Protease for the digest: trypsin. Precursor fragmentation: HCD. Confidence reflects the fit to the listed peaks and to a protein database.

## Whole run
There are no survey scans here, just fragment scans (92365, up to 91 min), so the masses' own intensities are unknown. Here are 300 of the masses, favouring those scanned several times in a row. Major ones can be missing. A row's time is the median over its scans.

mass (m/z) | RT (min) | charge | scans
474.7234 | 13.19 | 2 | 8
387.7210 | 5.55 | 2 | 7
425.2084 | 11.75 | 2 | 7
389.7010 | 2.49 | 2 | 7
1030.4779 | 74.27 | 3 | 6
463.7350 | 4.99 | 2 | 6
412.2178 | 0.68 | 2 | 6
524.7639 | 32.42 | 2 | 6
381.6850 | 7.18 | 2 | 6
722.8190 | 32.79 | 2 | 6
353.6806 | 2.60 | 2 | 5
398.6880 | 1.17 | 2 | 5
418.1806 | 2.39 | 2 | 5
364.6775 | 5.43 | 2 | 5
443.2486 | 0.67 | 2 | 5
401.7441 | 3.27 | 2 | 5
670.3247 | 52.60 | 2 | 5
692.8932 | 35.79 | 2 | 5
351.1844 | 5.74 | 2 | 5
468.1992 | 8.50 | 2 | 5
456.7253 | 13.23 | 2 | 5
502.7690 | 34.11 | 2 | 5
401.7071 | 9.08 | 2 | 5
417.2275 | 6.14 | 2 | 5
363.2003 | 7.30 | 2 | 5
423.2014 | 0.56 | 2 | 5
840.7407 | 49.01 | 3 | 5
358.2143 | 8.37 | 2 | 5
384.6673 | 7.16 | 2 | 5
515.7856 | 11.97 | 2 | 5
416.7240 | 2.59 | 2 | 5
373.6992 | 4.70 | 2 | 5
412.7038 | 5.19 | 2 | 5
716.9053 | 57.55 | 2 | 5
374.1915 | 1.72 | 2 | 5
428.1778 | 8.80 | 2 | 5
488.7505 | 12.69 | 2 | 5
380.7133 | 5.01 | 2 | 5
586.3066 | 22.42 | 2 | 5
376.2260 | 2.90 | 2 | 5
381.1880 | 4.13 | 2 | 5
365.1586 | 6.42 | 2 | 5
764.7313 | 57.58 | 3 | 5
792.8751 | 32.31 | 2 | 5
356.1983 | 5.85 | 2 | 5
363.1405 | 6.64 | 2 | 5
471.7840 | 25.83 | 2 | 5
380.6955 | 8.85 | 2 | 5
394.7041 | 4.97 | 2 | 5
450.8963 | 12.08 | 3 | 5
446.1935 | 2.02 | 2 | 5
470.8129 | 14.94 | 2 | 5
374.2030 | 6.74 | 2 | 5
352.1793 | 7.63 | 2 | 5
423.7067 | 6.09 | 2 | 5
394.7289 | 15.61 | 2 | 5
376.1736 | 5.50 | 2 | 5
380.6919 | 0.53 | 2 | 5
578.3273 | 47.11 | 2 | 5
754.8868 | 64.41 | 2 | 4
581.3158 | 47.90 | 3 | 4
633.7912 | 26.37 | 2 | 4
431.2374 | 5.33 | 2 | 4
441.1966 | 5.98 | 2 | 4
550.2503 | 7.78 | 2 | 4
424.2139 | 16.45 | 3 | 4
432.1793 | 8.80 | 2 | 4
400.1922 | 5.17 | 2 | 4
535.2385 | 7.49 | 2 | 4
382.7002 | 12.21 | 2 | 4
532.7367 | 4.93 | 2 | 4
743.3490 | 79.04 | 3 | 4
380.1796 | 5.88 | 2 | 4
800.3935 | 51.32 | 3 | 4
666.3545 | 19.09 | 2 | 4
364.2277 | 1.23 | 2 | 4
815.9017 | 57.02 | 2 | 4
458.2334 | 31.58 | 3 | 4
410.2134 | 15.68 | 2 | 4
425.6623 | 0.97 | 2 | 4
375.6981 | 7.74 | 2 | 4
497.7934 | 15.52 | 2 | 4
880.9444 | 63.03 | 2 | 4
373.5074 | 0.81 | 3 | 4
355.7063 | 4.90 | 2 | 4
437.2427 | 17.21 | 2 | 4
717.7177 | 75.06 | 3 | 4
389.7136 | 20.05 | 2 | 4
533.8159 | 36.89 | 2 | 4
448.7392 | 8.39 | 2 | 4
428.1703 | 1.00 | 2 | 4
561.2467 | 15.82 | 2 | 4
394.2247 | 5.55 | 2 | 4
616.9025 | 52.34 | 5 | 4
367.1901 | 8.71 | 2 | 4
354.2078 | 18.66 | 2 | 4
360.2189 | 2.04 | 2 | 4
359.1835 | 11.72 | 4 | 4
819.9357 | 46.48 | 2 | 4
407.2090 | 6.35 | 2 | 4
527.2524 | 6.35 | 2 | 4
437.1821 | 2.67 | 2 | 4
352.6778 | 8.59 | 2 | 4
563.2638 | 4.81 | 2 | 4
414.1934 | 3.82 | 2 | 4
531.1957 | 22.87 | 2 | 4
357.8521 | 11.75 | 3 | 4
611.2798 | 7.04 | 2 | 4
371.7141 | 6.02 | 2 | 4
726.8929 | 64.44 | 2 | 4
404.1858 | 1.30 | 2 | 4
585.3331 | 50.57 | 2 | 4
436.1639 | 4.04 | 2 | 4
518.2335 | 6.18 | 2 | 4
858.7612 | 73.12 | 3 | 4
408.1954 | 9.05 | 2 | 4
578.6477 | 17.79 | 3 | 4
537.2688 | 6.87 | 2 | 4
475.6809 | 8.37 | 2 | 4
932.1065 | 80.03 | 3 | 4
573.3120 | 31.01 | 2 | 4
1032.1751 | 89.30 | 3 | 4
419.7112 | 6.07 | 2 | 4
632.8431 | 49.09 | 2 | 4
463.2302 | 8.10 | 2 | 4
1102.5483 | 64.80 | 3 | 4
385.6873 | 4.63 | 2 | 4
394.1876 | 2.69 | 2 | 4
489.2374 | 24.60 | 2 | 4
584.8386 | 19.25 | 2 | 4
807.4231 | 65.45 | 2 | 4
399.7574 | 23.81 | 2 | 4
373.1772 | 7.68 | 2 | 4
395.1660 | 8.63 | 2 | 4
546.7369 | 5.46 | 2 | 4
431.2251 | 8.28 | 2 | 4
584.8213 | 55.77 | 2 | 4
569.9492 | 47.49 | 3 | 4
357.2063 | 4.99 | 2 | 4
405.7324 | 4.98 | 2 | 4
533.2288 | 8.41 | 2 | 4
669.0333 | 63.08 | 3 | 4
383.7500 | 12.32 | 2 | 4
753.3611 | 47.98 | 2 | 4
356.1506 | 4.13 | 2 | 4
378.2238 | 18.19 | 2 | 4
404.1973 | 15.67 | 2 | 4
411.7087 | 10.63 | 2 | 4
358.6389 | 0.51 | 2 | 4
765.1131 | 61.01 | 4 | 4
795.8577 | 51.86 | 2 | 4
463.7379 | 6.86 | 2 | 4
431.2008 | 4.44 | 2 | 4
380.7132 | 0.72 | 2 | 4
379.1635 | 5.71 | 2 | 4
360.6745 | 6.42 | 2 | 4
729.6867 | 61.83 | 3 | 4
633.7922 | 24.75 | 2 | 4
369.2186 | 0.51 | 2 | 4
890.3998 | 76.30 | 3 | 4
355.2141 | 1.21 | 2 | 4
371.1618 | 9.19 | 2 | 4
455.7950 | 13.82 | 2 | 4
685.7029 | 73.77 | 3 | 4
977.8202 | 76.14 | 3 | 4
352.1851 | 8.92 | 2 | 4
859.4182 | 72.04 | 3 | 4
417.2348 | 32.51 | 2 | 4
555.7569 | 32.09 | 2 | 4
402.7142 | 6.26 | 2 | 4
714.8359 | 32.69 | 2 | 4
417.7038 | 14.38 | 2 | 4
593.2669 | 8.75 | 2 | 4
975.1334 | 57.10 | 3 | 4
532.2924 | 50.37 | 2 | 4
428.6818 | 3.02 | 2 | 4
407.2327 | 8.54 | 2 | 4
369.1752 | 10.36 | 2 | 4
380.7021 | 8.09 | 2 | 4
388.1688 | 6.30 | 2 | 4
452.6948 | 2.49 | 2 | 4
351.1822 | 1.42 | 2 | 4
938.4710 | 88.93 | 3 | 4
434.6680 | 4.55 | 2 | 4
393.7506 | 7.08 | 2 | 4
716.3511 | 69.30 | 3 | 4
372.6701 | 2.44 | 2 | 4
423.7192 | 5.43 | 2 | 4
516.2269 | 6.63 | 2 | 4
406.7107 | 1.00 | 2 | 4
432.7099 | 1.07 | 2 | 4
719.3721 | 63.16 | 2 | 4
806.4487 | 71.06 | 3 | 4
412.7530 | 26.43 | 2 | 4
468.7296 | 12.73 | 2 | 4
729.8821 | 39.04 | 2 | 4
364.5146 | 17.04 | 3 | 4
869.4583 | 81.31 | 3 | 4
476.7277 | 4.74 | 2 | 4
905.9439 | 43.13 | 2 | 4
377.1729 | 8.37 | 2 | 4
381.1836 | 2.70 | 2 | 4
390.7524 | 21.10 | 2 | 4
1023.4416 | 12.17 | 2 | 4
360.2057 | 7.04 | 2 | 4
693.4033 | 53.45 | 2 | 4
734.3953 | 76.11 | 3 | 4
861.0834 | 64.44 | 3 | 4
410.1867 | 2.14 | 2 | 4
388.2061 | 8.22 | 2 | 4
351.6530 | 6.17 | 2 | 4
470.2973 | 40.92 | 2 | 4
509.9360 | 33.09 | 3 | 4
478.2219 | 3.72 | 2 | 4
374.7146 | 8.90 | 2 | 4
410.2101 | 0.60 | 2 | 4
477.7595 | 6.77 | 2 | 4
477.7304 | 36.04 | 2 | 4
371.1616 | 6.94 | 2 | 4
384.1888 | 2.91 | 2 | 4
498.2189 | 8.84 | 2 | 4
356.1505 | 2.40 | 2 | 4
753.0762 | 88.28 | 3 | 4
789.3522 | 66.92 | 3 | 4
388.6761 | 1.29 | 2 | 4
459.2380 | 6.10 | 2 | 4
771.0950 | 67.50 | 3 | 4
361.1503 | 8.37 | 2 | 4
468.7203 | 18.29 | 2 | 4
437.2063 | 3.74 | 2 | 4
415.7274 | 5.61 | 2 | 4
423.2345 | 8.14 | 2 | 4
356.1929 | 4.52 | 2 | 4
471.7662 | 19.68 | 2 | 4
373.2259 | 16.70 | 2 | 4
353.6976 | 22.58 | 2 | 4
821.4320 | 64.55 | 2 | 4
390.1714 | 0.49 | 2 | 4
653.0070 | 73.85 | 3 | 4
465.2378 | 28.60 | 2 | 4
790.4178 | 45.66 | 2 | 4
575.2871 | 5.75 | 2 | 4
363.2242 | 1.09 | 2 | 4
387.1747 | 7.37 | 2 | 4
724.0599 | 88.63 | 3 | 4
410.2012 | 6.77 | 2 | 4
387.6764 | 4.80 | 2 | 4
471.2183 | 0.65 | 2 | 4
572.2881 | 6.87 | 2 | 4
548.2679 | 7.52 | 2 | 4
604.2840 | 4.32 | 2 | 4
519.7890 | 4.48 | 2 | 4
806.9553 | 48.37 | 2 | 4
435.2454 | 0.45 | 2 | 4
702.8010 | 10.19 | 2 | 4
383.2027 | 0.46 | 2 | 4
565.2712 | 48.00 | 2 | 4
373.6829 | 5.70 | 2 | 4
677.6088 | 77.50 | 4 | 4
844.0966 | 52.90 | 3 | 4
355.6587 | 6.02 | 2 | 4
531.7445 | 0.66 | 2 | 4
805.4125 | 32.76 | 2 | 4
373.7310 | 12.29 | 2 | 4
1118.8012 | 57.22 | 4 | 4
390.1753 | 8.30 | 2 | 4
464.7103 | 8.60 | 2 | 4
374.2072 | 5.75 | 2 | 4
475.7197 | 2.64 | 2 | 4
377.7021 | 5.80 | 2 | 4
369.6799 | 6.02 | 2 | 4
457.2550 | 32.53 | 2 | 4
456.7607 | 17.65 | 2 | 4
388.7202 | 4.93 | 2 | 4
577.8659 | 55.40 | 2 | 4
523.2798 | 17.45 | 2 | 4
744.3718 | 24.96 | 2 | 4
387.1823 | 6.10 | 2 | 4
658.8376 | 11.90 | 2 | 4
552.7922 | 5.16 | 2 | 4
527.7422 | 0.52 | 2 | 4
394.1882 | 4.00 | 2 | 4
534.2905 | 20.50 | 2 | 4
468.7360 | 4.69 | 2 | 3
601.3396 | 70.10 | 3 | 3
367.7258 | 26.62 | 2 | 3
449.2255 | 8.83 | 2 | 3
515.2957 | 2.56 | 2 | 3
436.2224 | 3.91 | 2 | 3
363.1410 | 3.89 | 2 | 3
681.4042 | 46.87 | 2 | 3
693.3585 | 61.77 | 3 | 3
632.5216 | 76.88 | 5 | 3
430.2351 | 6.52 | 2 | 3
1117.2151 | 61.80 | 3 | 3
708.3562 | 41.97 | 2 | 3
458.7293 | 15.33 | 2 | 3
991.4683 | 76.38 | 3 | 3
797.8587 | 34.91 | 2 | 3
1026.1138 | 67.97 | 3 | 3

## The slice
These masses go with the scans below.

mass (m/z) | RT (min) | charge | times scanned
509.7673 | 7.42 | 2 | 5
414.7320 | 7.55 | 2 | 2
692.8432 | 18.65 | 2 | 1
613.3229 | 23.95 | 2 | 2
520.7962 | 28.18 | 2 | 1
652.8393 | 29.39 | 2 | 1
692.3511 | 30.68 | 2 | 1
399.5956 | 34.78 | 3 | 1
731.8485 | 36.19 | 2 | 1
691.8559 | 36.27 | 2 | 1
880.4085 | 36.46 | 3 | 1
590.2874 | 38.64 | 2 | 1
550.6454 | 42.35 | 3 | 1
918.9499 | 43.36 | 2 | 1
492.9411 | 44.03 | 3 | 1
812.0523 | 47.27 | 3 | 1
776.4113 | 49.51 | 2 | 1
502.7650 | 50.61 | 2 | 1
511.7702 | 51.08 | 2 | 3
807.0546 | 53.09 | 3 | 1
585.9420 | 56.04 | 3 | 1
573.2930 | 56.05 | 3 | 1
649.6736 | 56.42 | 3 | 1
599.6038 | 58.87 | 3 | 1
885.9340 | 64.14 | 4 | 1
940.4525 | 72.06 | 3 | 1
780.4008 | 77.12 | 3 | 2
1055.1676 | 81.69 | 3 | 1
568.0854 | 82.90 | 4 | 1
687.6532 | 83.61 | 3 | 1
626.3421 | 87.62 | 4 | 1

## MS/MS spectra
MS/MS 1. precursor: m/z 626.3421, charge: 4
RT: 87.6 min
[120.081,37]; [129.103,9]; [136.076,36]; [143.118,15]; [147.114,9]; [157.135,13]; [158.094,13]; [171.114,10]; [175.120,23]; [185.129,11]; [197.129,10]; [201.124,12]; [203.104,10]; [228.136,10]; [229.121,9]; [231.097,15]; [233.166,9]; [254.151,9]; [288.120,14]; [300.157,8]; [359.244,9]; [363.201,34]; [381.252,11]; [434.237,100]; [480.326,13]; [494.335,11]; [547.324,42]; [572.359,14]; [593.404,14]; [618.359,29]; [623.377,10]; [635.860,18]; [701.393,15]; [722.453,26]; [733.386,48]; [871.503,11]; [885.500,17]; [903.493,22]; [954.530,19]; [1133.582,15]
Ranked matches:
- VPVALLEYSLNAVTEGIDAIASTR | 99%
Fragment matches: {"175.120": "y1", "363.201": "y3", "434.237": "y4", "547.324": "y5", "618.359": "y6", "733.386": "y7", "903.493": "y9", "1133.582": "y11", "197.129": "b2", "480.326": "b5", "593.404": "b6", "722.453": "b7", "158.094": "y1-NH3", "954.530": "b9-H2O", "143.118": "VA-CO internal", "157.135": "AL-CO internal", "171.114": "VA internal", "185.129": "AL internal", "201.124": "SL internal", "203.104": "TE-CO internal", "228.136": "LN internal", "229.121": "ID internal", "231.097": "TE internal", "288.120": "TEG internal", "300.157": "EGI internal", "381.252": "PVAL internal", "494.335": "PVALL internal", "623.377": "PVALLE internal", "136.076": "Imm-Y"}

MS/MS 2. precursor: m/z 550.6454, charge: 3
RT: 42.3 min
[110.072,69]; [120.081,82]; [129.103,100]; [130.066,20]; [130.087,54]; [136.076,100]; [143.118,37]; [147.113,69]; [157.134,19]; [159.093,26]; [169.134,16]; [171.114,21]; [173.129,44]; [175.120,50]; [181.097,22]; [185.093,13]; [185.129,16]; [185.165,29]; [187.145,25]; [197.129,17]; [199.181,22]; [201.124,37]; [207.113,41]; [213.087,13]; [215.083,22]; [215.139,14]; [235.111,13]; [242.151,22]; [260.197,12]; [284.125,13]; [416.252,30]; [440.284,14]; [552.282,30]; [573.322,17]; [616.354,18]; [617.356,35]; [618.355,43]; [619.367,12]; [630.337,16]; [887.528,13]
Ranked matches:
- AGLALAEHASSILPATK | 90%
Fragment matches: {"147.113": "y1", "416.252": "y4", "887.528": "y9", "242.151": "b3", "129.103": "y1-H2O", "130.087": "y1-NH3", "110.072": "Imm-H"}

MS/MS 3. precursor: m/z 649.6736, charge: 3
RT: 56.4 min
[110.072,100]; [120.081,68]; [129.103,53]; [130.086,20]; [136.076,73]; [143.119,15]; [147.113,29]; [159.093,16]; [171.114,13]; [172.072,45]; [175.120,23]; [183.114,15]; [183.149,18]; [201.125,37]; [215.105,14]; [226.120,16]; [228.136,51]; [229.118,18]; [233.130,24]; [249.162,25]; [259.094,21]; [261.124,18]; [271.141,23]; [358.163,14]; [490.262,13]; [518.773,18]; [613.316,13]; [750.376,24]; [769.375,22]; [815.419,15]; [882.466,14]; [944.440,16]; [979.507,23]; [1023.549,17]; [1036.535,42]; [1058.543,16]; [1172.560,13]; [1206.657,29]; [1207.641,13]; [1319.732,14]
Ranked matches:
- NGVEEVLGLGPLSDYEKK | 99%
Fragment matches: {"147.113": "y1", "769.375": "y6", "882.466": "y7", "979.507": "y8", "490.262": "y8++", "1036.535": "y9", "518.773": "y9++", "1206.657": "y11", "1319.732": "y12", "172.072": "b2", "271.141": "b3", "129.103": "y1-H2O", "130.086": "y1-NH3", "228.136": "GLG internal", "358.163": "VEE internal", "136.076": "Imm-Y"}

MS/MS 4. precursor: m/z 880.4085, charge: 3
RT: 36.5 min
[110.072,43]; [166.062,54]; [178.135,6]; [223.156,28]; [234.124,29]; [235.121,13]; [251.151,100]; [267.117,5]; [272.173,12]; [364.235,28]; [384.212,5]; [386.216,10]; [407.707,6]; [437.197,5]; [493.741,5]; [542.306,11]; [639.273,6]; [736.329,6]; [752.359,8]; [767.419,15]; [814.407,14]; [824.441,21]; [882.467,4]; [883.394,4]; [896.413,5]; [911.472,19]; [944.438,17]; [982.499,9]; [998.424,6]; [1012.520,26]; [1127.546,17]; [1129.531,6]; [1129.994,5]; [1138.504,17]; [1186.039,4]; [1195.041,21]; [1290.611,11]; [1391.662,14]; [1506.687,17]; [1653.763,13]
Ranked matches:
- IHLSGDEPHFDTYDTSGPQGVNPR | 99%
Fragment matches: {"272.173": "y2", "386.216": "y3", "542.306": "y5", "767.419": "y7", "384.212": "y7++", "824.441": "y8", "911.472": "y9", "1012.520": "y10", "1127.546": "y11", "1290.611": "y12", "1391.662": "y13", "1506.687": "y14", "1653.763": "y15", "944.438": "y17++", "1138.504": "y21++", "1195.041": "y22++", "251.151": "b2", "364.235": "b3", "752.359": "b7", "493.741": "b9++", "1129.994": "y21-NH3++", "1186.039": "y22-H2O++", "223.156": "a2", "235.121": "PH internal", "110.072": "Imm-H"}

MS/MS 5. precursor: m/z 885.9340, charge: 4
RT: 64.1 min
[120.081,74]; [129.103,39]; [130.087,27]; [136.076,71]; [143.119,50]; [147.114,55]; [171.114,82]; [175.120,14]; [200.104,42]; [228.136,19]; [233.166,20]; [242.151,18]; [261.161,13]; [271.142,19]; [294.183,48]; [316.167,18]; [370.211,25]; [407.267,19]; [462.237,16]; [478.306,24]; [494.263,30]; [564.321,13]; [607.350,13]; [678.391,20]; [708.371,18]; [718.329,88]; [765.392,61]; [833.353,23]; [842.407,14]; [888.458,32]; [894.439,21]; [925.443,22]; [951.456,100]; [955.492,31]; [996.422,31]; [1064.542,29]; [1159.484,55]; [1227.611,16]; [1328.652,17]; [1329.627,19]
Ranked matches: unassigned

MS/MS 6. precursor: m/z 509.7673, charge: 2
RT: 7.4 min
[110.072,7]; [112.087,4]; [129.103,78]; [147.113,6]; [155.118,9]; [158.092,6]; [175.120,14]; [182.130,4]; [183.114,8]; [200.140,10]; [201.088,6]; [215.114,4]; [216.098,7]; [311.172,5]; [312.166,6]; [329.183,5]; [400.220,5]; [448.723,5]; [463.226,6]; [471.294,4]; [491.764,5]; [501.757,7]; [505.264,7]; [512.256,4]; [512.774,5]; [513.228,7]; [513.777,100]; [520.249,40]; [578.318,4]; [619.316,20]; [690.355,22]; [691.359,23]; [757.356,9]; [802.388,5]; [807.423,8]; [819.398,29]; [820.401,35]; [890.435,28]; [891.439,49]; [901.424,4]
Ranked matches:
- KAEAVGSGSGR | 99%
Fragment matches: {"175.120": "y1", "463.226": "y5", "520.249": "y6", "619.316": "y7", "690.355": "y8", "819.398": "y9", "890.435": "y10", "200.140": "b2", "329.183": "b3", "400.220": "b4", "158.092": "y1-NH3", "215.114": "y2-NH3", "182.130": "b2-H2O", "183.114": "b2-NH3", "311.172": "b3-H2O", "112.087": "Imm-R-NH3"}

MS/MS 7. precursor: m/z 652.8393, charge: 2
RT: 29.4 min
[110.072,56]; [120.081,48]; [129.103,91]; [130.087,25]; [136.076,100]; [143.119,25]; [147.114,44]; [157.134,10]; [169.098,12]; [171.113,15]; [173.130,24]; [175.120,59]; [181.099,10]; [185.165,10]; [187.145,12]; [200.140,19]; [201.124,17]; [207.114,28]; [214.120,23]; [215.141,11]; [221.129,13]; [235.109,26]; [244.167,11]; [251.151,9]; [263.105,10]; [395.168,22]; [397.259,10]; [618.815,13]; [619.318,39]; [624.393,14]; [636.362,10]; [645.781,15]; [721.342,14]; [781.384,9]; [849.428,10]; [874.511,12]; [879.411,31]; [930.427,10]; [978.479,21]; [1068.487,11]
Ranked matches:
- AAAIVSAGGNFGGGR | 75%
Fragment matches: {"175.120": "y1", "721.342": "y8", "879.411": "y10", "978.479": "y11", "214.120": "b3", "120.081": "Imm-F"}

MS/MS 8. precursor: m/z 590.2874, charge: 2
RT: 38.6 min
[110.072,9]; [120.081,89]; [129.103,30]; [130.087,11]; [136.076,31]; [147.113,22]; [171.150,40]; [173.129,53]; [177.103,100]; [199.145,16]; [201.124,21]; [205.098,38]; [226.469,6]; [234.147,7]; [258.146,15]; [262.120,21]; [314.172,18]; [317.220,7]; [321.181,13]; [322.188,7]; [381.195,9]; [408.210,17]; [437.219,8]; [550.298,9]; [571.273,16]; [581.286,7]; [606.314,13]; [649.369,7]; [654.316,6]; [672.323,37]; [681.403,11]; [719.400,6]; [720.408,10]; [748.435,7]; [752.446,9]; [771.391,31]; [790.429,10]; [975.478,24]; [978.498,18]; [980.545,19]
Ranked matches:
- GFGFVTYSSSK | 99%
Fragment matches: {"147.113": "y1", "234.147": "y2", "321.181": "y3", "408.210": "y4", "571.273": "y5", "672.323": "y6", "771.391": "y7", "975.478": "y9", "205.098": "b2", "262.120": "b3", "129.103": "y1-H2O", "130.087": "y1-NH3", "654.316": "y6-H2O", "177.103": "a2", "581.286": "prec-H2O++", "173.129": "VT-CO internal", "201.124": "VT internal", "120.081": "Imm-F", "136.076": "Imm-Y"}
Another precursor seems to contribute: VVDLAHLVANK (2+), giving b2 199.145, b3 314.172, y6 681.403, b7 748.435, y7 752.446

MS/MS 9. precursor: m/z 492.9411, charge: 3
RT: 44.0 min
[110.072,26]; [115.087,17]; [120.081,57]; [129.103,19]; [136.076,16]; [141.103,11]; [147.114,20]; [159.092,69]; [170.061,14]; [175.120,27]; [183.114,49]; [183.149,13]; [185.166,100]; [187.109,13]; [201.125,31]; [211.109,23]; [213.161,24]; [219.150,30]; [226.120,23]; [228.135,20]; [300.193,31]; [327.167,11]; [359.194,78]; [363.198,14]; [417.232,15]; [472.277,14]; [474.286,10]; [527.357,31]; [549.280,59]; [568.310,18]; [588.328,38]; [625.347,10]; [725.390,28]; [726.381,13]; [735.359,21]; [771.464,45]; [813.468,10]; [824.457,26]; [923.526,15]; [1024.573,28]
Ranked matches:
- LNPQTVVHNWLR | 99%
Fragment matches: {"175.120": "y1", "474.286": "y3", "588.328": "y4", "725.390": "y5", "363.198": "y5++", "824.457": "y6", "923.526": "y7", "1024.573": "y8", "625.347": "y10++", "417.232": "y10+++", "228.135": "b2", "568.310": "y9-NH3++", "211.109": "b2-NH3", "300.193": "TVV internal", "327.167": "PQT internal", "110.072": "Imm-H", "159.092": "Imm-W"}

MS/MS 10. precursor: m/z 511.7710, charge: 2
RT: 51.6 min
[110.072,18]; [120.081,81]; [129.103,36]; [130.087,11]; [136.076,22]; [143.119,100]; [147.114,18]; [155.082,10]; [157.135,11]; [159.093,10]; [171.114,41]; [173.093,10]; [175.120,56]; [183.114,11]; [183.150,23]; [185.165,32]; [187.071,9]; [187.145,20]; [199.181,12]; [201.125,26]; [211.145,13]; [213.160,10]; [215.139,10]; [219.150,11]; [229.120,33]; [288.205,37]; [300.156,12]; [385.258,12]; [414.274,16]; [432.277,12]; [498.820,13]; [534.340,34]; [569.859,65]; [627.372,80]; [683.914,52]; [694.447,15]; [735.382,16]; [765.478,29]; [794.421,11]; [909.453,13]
Ranked matches:
- LDEMIVFR | 98%
Fragment matches: {"175.120": "y1", "534.340": "y4", "794.421": "y6", "909.453": "y7", "229.120": "b2", "201.125": "a2", "120.081": "Imm-F"}

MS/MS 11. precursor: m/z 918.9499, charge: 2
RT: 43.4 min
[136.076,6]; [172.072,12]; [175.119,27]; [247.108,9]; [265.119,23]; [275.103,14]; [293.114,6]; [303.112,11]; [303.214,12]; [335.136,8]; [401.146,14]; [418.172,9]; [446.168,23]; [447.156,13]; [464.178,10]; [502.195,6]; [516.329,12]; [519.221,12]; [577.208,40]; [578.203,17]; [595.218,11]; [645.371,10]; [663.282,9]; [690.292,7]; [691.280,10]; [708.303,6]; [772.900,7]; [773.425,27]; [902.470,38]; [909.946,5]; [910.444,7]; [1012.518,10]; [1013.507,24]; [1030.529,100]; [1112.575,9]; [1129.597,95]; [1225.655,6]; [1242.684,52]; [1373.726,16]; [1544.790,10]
Ranked matches:
- EYGNMLVQEQENVKR | 99%
Fragment matches: {"175.119": "y1", "303.214": "y2", "516.329": "y4", "645.371": "y5", "773.425": "y6", "902.470": "y7", "1030.529": "y8", "1129.597": "y9", "1242.684": "y10", "1373.726": "y11", "1544.790": "y13", "772.900": "y13++", "293.114": "b2", "464.178": "b4", "595.218": "b5", "708.303": "b6", "1012.518": "y8-H2O", "1013.507": "y8-NH3", "1112.575": "y9-NH3", "1225.655": "y10-NH3", "275.103": "b2-H2O", "446.168": "b4-H2O", "447.156": "b4-NH3", "577.208": "b5-H2O", "690.292": "b6-H2O", "691.280": "b6-NH3", "265.119": "a2", "909.946": "prec-H2O++", "910.444": "prec-NH3++", "172.072": "GN internal", "303.112": "GNM internal", "335.136": "YGN internal", "136.076": "Imm-Y"}

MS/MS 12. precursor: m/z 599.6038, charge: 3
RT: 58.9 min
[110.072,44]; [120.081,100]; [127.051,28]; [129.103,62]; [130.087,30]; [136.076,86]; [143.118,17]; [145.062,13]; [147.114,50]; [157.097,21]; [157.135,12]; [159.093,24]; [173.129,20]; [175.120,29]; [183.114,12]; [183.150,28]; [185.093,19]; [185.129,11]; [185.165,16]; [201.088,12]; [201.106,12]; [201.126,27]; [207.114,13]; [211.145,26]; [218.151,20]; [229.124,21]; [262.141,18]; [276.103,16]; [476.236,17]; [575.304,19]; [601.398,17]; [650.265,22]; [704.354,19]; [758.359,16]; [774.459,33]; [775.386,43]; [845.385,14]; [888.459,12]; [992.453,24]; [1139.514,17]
Ranked matches:
- GDPSGMLFFSHMVEDK | 90%
Fragment matches: {"147.114": "y1", "262.141": "y2", "758.359": "y6", "845.385": "y7", "992.453": "y8", "1139.514": "y9", "129.103": "y1-H2O", "130.087": "y1-NH3", "145.062": "a2", "276.103": "SGM internal", "110.072": "Imm-H", "120.081": "Imm-F"}

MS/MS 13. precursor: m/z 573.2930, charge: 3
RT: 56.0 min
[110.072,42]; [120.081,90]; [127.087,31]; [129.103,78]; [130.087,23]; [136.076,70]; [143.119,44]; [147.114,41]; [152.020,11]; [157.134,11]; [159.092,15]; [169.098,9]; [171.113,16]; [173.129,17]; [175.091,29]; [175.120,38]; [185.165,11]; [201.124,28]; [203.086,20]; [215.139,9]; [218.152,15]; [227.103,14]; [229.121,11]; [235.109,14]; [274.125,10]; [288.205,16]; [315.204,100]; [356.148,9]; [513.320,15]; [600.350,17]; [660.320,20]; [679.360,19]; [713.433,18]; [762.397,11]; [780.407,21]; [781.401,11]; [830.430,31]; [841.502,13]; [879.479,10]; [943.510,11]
Ranked matches:
- AMAVDTSVLGLSPEEAK | 90%
Fragment matches: {"147.114": "y1", "218.152": "y2", "660.320": "y6", "830.430": "y8", "943.510": "y9", "203.086": "b2", "274.125": "b3", "129.103": "y1-H2O", "130.087": "y1-NH3", "201.124": "y2-NH3", "175.091": "a2", "356.148": "PEE internal"}

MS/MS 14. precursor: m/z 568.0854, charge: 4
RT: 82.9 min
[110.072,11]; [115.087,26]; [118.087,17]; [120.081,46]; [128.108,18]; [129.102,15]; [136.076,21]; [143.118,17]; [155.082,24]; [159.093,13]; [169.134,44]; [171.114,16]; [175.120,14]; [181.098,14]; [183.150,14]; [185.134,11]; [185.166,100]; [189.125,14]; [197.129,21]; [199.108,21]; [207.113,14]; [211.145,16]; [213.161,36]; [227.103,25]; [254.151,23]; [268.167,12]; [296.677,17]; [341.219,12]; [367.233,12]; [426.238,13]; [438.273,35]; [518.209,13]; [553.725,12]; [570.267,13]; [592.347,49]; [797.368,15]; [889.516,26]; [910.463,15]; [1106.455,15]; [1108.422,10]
Ranked matches:
- AALTALLGDSGILAIPTVPGPPPK | 60%
Fragment matches: {"341.219": "y3", "171.114": "y3++", "438.273": "y4", "592.347": "y6", "296.677": "y6++", "889.516": "y9", "129.102": "y1-H2O", "115.087": "a2", "254.151": "VPG internal"}

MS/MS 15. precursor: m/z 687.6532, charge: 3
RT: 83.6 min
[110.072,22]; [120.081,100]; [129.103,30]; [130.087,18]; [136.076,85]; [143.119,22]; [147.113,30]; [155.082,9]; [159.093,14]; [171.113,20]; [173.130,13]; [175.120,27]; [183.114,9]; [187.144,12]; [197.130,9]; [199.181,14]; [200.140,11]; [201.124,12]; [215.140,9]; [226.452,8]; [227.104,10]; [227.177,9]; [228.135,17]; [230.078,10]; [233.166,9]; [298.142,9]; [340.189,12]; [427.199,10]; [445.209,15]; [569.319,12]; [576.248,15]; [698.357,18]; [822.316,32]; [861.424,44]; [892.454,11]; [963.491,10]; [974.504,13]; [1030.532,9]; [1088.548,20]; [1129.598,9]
Ranked matches: not identified

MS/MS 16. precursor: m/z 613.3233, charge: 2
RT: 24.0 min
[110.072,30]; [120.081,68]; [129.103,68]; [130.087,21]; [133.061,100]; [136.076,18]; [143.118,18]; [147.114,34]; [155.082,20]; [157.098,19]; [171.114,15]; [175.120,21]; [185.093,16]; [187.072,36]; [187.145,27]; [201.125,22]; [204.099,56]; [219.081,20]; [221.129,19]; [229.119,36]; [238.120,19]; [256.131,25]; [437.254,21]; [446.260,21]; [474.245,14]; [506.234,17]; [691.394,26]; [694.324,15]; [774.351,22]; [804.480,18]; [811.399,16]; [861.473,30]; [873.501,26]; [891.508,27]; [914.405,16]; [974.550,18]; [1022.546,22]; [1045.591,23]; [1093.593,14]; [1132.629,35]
Ranked matches:
- KHTGPGILSMAN | 45%
- KHTGPGLLSMAN | 45%
Fragment matches for the leading candidate: {"133.061": "y1", "204.099": "y2", "691.394": "b7", "804.480": "b8", "891.508": "b9", "446.260": "b9++", "1022.546": "b10", "1093.593": "b11", "187.072": "y2-NH3", "873.501": "b9-H2O", "437.254": "b9-H2O++", "238.120": "TGP-H2O internal", "256.131": "TGP internal", "110.072": "Imm-H"}

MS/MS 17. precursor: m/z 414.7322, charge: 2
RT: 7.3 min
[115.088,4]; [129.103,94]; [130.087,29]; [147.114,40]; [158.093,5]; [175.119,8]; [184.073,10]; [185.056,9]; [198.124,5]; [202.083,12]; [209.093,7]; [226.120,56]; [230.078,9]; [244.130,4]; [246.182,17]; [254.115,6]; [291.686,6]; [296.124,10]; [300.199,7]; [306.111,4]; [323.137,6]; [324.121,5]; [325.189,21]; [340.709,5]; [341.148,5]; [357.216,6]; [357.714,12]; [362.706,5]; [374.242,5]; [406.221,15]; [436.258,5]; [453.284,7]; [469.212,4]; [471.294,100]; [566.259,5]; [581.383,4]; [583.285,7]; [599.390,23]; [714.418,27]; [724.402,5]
Ranked matches:
- NDKPQVK | 99%
Fragment matches: {"147.114": "y1", "246.182": "y2", "374.242": "y3", "471.294": "y4", "599.390": "y5", "300.199": "y5++", "714.418": "y6", "357.714": "y6++", "230.078": "b2", "583.285": "b5", "129.103": "y1-H2O", "130.087": "y1-NH3", "357.216": "y3-NH3", "453.284": "y4-H2O", "291.686": "y5-NH3++", "341.148": "b3-NH3", "566.259": "b5-NH3", "202.083": "a2", "406.221": "prec-NH3++", "198.124": "PQ-CO internal", "226.120": "PQ internal", "244.130": "DK internal", "325.189": "PQV internal"}

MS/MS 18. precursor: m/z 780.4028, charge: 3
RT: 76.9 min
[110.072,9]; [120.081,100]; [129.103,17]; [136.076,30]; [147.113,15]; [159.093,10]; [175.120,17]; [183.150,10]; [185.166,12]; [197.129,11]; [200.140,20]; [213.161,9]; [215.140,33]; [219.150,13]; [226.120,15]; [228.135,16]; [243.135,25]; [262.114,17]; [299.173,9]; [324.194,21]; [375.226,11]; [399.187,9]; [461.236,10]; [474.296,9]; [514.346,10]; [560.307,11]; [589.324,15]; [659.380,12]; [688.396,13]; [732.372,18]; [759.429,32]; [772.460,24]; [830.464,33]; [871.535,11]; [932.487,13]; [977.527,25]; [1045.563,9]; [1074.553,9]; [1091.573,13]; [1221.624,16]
Ranked matches:
- NLATYTPSVDMGAFVIVVNAEK | 90%
Fragment matches: {"147.113": "y1", "461.236": "y4", "560.307": "y5", "659.380": "y6", "772.460": "y7", "871.535": "y8", "228.135": "b2", "299.173": "b3", "129.103": "y1-H2O", "200.140": "a2", "399.187": "PSVD internal", "120.081": "Imm-F", "136.076": "Imm-Y"}

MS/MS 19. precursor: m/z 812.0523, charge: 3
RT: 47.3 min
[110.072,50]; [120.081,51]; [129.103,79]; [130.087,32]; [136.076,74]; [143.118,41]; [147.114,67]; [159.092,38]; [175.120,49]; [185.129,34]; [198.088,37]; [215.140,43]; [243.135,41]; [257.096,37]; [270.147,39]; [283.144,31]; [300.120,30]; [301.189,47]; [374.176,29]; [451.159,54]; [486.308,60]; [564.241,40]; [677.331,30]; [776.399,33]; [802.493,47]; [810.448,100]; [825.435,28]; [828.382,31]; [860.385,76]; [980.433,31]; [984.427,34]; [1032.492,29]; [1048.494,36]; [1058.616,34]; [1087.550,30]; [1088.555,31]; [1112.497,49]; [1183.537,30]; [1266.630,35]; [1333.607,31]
Ranked matches:
- GTGIVTSVPSDSPDDYM(+15.99)ALHDLK | 60%
Fragment matches: {"147.114": "y1", "1333.607": "y11", "860.385": "y15++", "129.103": "y1-H2O", "130.087": "y1-NH3", "825.435": "y7-H2O", "828.382": "y15-CH4SO++", "198.088": "b3-H2O", "300.120": "PSD internal", "110.072": "Imm-H", "136.076": "Imm-Y"}

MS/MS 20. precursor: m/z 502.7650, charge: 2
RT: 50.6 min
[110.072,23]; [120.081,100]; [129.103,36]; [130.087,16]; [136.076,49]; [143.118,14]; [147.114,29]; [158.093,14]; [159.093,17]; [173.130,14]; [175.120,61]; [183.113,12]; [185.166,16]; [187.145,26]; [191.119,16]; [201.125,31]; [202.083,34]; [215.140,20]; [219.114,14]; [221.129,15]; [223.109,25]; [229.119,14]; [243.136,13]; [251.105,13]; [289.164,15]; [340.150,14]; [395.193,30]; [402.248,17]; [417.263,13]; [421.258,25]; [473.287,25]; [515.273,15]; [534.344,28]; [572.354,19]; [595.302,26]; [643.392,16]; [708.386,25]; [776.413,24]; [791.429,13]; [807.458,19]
Compared with scan 10, the neutral mass is about 18.01 Da lighter. Recurring here: scan 10's b2, y1 and y4. Shifted by that mass: scan 10's y6 to 776.413.
Ranked matches:
- LDE(-18.01)MIVFR | 90%
Fragment matches: {"175.120": "y1", "421.258": "y3", "534.344": "y4", "776.413": "y6", "229.119": "b2", "340.150": "b3", "158.093": "y1-NH3", "201.125": "a2", "120.081": "Imm-F"}

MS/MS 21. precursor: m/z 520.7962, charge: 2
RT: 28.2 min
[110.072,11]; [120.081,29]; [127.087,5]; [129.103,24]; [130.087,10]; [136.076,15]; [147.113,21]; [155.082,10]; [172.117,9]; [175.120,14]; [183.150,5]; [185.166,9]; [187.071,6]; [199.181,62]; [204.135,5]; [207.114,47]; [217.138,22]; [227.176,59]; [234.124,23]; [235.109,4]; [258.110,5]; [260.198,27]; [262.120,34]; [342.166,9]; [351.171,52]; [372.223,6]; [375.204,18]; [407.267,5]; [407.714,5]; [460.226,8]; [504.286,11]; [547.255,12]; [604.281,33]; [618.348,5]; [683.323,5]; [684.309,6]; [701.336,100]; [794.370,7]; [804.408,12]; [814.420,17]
Ranked matches:
- LILPGSGGGGGR | 99%
Fragment matches: {"175.120": "y1", "460.226": "y6", "547.255": "y7", "604.281": "y8", "701.336": "y9", "351.171": "y9++", "814.420": "y10", "407.714": "y10++", "227.176": "b2", "683.323": "y9-H2O", "684.309": "y9-NH3", "342.166": "y9-H2O++", "199.181": "a2", "127.087": "PG-CO internal", "155.082": "PG internal"}

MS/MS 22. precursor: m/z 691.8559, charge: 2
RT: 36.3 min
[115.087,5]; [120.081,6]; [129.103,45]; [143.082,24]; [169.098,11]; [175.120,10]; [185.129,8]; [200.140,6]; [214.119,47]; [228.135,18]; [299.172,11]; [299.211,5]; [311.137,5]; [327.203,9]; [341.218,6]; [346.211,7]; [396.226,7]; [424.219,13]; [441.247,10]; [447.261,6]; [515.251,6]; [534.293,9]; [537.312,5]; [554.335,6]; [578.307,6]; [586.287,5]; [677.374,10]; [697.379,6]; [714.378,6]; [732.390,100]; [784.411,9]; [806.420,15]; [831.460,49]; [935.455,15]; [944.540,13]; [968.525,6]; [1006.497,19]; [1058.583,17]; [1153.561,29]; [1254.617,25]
Ranked matches:
- KTFAEEVNAAFR | 99%
Fragment matches: {"175.120": "y1", "578.307": "y5", "677.374": "y6", "806.420": "y7", "935.455": "y8", "1006.497": "y9", "1153.561": "y10", "1254.617": "y11", "120.081": "Imm-F"}

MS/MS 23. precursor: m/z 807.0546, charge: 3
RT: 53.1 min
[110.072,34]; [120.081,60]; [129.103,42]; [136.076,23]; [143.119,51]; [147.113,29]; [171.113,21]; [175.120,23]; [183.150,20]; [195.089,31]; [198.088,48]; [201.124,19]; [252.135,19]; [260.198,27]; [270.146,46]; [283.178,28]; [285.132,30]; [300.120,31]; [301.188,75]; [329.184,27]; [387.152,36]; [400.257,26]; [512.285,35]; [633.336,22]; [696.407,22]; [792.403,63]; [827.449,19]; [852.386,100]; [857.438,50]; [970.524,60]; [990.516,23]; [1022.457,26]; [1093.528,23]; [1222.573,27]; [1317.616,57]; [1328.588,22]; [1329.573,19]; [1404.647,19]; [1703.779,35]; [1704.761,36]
Ranked matches:
- GTGIVTSVPSDSPDDYMALHDLK picked at isotope +1 | 99%
Fragment matches: {"147.113": "y1", "260.198": "y2", "512.285": "y4", "696.407": "y6", "827.449": "y7", "990.516": "y8", "1317.616": "y11", "1404.647": "y12", "1703.779": "y15", "852.386": "y15++", "329.184": "b4", "129.103": "y1-H2O", "1093.528": "y20-NH3++", "198.088": "b3-H2O", "1704.761": "b17-H2O", "301.188": "a4", "143.119": "GI-CO internal", "171.113": "GI internal", "201.124": "VT internal", "300.120": "PSD internal", "387.152": "PSDS internal", "110.072": "Imm-H", "136.076": "Imm-Y"}

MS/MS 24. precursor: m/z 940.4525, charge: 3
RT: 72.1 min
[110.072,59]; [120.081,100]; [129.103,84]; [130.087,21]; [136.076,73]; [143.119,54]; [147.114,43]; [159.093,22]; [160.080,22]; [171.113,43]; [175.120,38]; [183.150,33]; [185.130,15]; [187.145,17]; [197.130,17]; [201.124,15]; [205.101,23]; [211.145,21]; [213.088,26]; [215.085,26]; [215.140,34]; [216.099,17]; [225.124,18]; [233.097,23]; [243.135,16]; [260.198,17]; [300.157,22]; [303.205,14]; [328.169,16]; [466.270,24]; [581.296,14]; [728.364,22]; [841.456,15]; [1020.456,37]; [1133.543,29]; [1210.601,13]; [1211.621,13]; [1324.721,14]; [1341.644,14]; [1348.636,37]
Ranked matches:
- MTLADDVNLEEFVMTKDEFSGADIK picked at isotope +1 | 55%
Fragment matches: {"147.114": "y1", "260.198": "y2", "1210.601": "y11", "1341.644": "y12", "233.097": "b2", "129.103": "y1-H2O", "130.087": "y1-NH3", "215.085": "b2-H2O", "328.169": "b3-H2O", "205.101": "a2", "216.099": "SGA internal", "300.157": "LAD internal", "120.081": "Imm-F"}

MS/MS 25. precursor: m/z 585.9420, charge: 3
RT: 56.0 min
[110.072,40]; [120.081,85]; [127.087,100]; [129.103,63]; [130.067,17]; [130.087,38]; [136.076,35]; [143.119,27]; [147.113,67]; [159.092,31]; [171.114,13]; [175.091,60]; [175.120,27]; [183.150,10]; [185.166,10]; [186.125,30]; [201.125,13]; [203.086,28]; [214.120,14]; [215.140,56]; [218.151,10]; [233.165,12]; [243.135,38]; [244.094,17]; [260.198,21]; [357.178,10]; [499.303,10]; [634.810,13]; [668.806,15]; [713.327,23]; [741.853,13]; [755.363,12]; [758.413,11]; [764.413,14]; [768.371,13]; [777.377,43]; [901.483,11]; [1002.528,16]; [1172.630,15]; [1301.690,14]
Ranked matches:
- AMAVDTSVLGLSPEEAK plus a calcium ion in place of two protons (+37.947 Da), site not determined | 35%
Fragment matches: {"147.113": "y1", "218.151": "y2", "741.853": "y14++", "777.377": "y15++", "203.086": "b2", "129.103": "y1-H2O", "130.087": "y1-NH3", "201.125": "y2-NH3", "768.371": "y15-H2O++", "175.091": "a2"}

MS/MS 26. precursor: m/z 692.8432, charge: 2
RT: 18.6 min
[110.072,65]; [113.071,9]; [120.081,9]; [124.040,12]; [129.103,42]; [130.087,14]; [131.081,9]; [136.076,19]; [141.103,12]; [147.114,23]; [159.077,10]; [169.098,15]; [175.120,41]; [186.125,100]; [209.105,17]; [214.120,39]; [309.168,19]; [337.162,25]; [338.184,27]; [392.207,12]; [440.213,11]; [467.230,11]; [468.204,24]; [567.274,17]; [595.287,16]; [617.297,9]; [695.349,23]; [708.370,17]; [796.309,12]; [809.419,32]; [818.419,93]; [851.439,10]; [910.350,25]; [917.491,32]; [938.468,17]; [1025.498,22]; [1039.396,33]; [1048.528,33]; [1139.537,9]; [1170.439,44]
Ranked matches:
- GAAHMVPYAQPSR | 90%
Fragment matches: {"175.120": "y1", "818.419": "y7", "917.491": "y8", "1048.528": "y9", "337.162": "b4", "468.204": "b5", "567.274": "b6", "309.168": "a4", "440.213": "a5", "110.072": "Imm-H", "136.076": "Imm-Y"}
Another precursor seems to contribute: GTSNSETLQEYR (2+), giving b2 159.077, y2 338.184, y3 467.230, y4 595.287, y5 708.370, y6 809.419, y7 938.468, y8 1025.498, y9 1139.537

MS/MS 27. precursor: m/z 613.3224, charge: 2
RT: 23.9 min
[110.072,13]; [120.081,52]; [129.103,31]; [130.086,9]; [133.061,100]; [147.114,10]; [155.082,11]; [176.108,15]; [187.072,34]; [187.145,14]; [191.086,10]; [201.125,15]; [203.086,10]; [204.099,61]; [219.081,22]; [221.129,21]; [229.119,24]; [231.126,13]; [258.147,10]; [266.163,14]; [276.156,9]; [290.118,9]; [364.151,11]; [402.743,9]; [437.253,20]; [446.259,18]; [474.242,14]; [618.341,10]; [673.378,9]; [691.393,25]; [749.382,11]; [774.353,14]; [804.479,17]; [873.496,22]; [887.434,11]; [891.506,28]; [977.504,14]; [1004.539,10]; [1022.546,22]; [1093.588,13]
Ranked matches:
- KHTGPGILSMAN | 50%
- KHTGPGLLSMAN | 50%
Fragment matches for the leading candidate: {"133.061": "y1", "204.099": "y2", "266.163": "b2", "691.393": "b7", "804.479": "b8", "402.743": "b8++", "891.506": "b9", "446.259": "b9++", "1022.546": "b10", "1093.588": "b11", "187.072": "y2-NH3", "673.378": "b7-H2O", "873.496": "b9-H2O", "437.253": "b9-H2O++", "1004.539": "b10-H2O", "155.082": "GP internal", "191.086": "SM-CO internal", "201.125": "LS internal", "203.086": "MA internal", "219.081": "SM internal", "290.118": "SMA internal", "110.072": "Imm-H"}

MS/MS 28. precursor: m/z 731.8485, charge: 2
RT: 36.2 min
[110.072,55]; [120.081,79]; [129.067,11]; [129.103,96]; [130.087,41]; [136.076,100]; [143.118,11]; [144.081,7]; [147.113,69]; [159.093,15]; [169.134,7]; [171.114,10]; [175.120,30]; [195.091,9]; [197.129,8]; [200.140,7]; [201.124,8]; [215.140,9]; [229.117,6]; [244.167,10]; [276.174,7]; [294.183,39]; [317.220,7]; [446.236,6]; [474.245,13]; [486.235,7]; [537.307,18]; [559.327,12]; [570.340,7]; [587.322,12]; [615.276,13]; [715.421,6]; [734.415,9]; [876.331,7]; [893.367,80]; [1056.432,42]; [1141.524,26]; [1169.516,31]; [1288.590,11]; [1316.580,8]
Ranked matches:
- RAEEEYDYLFK | 99%
Fragment matches: {"147.113": "y1", "294.183": "y2", "486.235": "b4", "615.276": "b5", "893.367": "b7", "1056.432": "b8", "1169.516": "b9", "1316.580": "b10", "129.103": "y1-H2O", "130.087": "y1-NH3", "276.174": "y2-H2O", "1288.590": "y10-H2O", "1141.524": "a9", "120.081": "Imm-F", "136.076": "Imm-Y"}

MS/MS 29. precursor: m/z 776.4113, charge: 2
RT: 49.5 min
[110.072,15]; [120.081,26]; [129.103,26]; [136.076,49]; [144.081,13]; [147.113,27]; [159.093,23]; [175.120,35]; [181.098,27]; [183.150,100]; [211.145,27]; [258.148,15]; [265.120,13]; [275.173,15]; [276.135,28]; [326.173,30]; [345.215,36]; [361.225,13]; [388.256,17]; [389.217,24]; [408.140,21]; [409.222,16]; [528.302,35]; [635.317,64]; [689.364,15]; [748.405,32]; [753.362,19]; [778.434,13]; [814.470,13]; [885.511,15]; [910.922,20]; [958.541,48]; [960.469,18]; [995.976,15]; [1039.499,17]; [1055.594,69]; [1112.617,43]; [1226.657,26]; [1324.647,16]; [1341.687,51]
Ranked matches:
- PIDNGPPILPEAYR | 99%
Fragment matches: {"175.120": "y1", "409.222": "y3", "635.317": "y5", "748.405": "y6", "958.541": "y8", "1055.594": "y9", "528.302": "y9++", "1112.617": "y10", "1226.657": "y11", "1341.687": "y12", "211.145": "b2", "326.173": "b3", "183.150": "a2", "136.076": "Imm-Y"}

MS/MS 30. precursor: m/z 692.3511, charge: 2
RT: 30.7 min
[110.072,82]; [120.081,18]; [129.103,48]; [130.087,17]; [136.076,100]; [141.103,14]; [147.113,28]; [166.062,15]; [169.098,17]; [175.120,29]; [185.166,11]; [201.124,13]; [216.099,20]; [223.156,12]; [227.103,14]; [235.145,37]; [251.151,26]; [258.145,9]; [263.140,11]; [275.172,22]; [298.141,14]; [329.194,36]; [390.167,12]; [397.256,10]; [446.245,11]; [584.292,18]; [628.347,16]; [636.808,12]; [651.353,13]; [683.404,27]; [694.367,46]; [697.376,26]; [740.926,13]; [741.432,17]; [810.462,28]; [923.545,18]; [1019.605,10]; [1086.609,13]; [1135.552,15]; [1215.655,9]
Ranked matches: no confident match

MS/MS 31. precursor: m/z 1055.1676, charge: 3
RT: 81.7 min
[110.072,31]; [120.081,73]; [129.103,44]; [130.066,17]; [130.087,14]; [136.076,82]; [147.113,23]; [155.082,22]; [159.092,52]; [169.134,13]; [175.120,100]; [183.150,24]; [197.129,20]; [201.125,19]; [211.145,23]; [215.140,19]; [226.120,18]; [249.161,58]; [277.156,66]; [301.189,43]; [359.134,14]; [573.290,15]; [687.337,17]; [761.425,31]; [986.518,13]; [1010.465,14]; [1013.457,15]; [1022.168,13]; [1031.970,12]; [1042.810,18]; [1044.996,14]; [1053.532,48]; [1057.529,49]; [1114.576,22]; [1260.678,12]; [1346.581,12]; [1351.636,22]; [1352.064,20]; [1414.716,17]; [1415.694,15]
Ranked matches:
- IYLFGDSITEMSFEDGGWGASLVNHFNR picked at isotope +1 | 90%
Fragment matches: {"175.120": "y1", "573.290": "y4", "687.337": "y5", "986.518": "y8", "1114.576": "y10", "1414.716": "y13", "277.156": "b2", "249.161": "a2", "197.129": "IT-H2O internal", "201.125": "SI internal", "215.140": "IT internal", "110.072": "Imm-H", "120.081": "Imm-F", "136.076": "Imm-Y", "159.092": "Imm-W"}

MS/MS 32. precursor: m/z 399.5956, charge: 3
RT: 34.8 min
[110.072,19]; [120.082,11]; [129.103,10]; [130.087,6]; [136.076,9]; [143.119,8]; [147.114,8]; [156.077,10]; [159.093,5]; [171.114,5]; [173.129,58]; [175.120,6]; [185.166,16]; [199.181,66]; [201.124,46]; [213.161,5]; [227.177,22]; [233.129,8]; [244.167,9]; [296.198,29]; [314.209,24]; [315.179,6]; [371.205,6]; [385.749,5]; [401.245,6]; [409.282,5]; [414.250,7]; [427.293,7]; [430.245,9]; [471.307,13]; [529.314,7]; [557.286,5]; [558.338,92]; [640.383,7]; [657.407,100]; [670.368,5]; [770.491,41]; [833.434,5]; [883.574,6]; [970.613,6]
Ranked matches:
- ILSLIVSARPK | 99%
Fragment matches: {"147.114": "y1", "244.167": "y2", "471.307": "y4", "558.338": "y5", "657.407": "y6", "770.491": "y7", "385.749": "y7++", "883.574": "y8", "970.613": "y9", "227.177": "b2", "314.209": "b3", "427.293": "b4", "129.103": "y1-H2O", "130.087": "y1-NH3", "640.383": "y6-NH3", "296.198": "b3-H2O", "409.282": "b4-H2O", "199.181": "a2", "173.129": "LS-CO internal", "185.166": "IV-CO internal", "201.124": "LS internal", "213.161": "IV internal", "315.179": "SAR internal", "414.250": "VSAR internal"}

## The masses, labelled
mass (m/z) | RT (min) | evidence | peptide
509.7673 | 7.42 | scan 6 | KAEAVGSGSGR
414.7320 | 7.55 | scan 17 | NDKPQVK
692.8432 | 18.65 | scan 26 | GAAHMVPYAQPSR
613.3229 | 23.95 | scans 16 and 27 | KHTGPGILSMAN (I or L uncertain)
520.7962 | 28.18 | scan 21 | LILPGSGGGGGR
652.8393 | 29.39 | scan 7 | AAAIVSAGGNFGGGR (uncertain)
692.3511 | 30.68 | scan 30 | unlabelled
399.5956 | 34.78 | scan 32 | ILSLIVSARPK
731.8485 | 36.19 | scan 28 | RAEEEYDYLFK
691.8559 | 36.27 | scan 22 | KTFAEEVNAAFR
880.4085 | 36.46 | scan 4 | IHLSGDEPHFDTYDTSGPQGVNPR
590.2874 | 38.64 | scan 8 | GFGFVTYSSSK
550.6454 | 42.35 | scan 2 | AGLALAEHASSILPATK
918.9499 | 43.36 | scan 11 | EYGNMLVQEQENVKR
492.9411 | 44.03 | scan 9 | LNPQTVVHNWLR
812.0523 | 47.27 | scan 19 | GTGIVTSVPSDSPDDYM(+15.99)ALHDLK (uncertain)
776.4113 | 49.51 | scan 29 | PIDNGPPILPEAYR
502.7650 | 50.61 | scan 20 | LDE(-18.01)MIVFR
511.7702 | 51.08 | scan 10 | LDEMIVFR
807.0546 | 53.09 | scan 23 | GTGIVTSVPSDSPDDYMALHDLK picked at isotope +1
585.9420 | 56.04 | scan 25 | AMAVDTSVLGLSPEEAK with a calcium ion in place of two protons (+37.947 Da); the site is not settled (only a guess)
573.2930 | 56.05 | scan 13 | AMAVDTSVLGLSPEEAK
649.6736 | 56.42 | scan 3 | NGVEEVLGLGPLSDYEKK
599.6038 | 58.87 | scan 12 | GDPSGMLFFSHMVEDK
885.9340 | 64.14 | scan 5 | unlabelled
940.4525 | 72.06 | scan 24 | MTLADDVNLEEFVMTKDEFSGADIK picked at isotope +1 (uncertain)
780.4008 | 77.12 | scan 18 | NLATYTPSVDMGAFVIVVNAEK
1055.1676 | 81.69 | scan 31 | IYLFGDSITEMSFEDGGWGASLVNHFNR picked at isotope +1
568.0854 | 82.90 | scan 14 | AALTALLGDSGILAIPTVPGPPPK (uncertain)
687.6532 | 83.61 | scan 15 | unlabelled
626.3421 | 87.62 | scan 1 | VPVALLEYSLNAVTEGIDAIASTR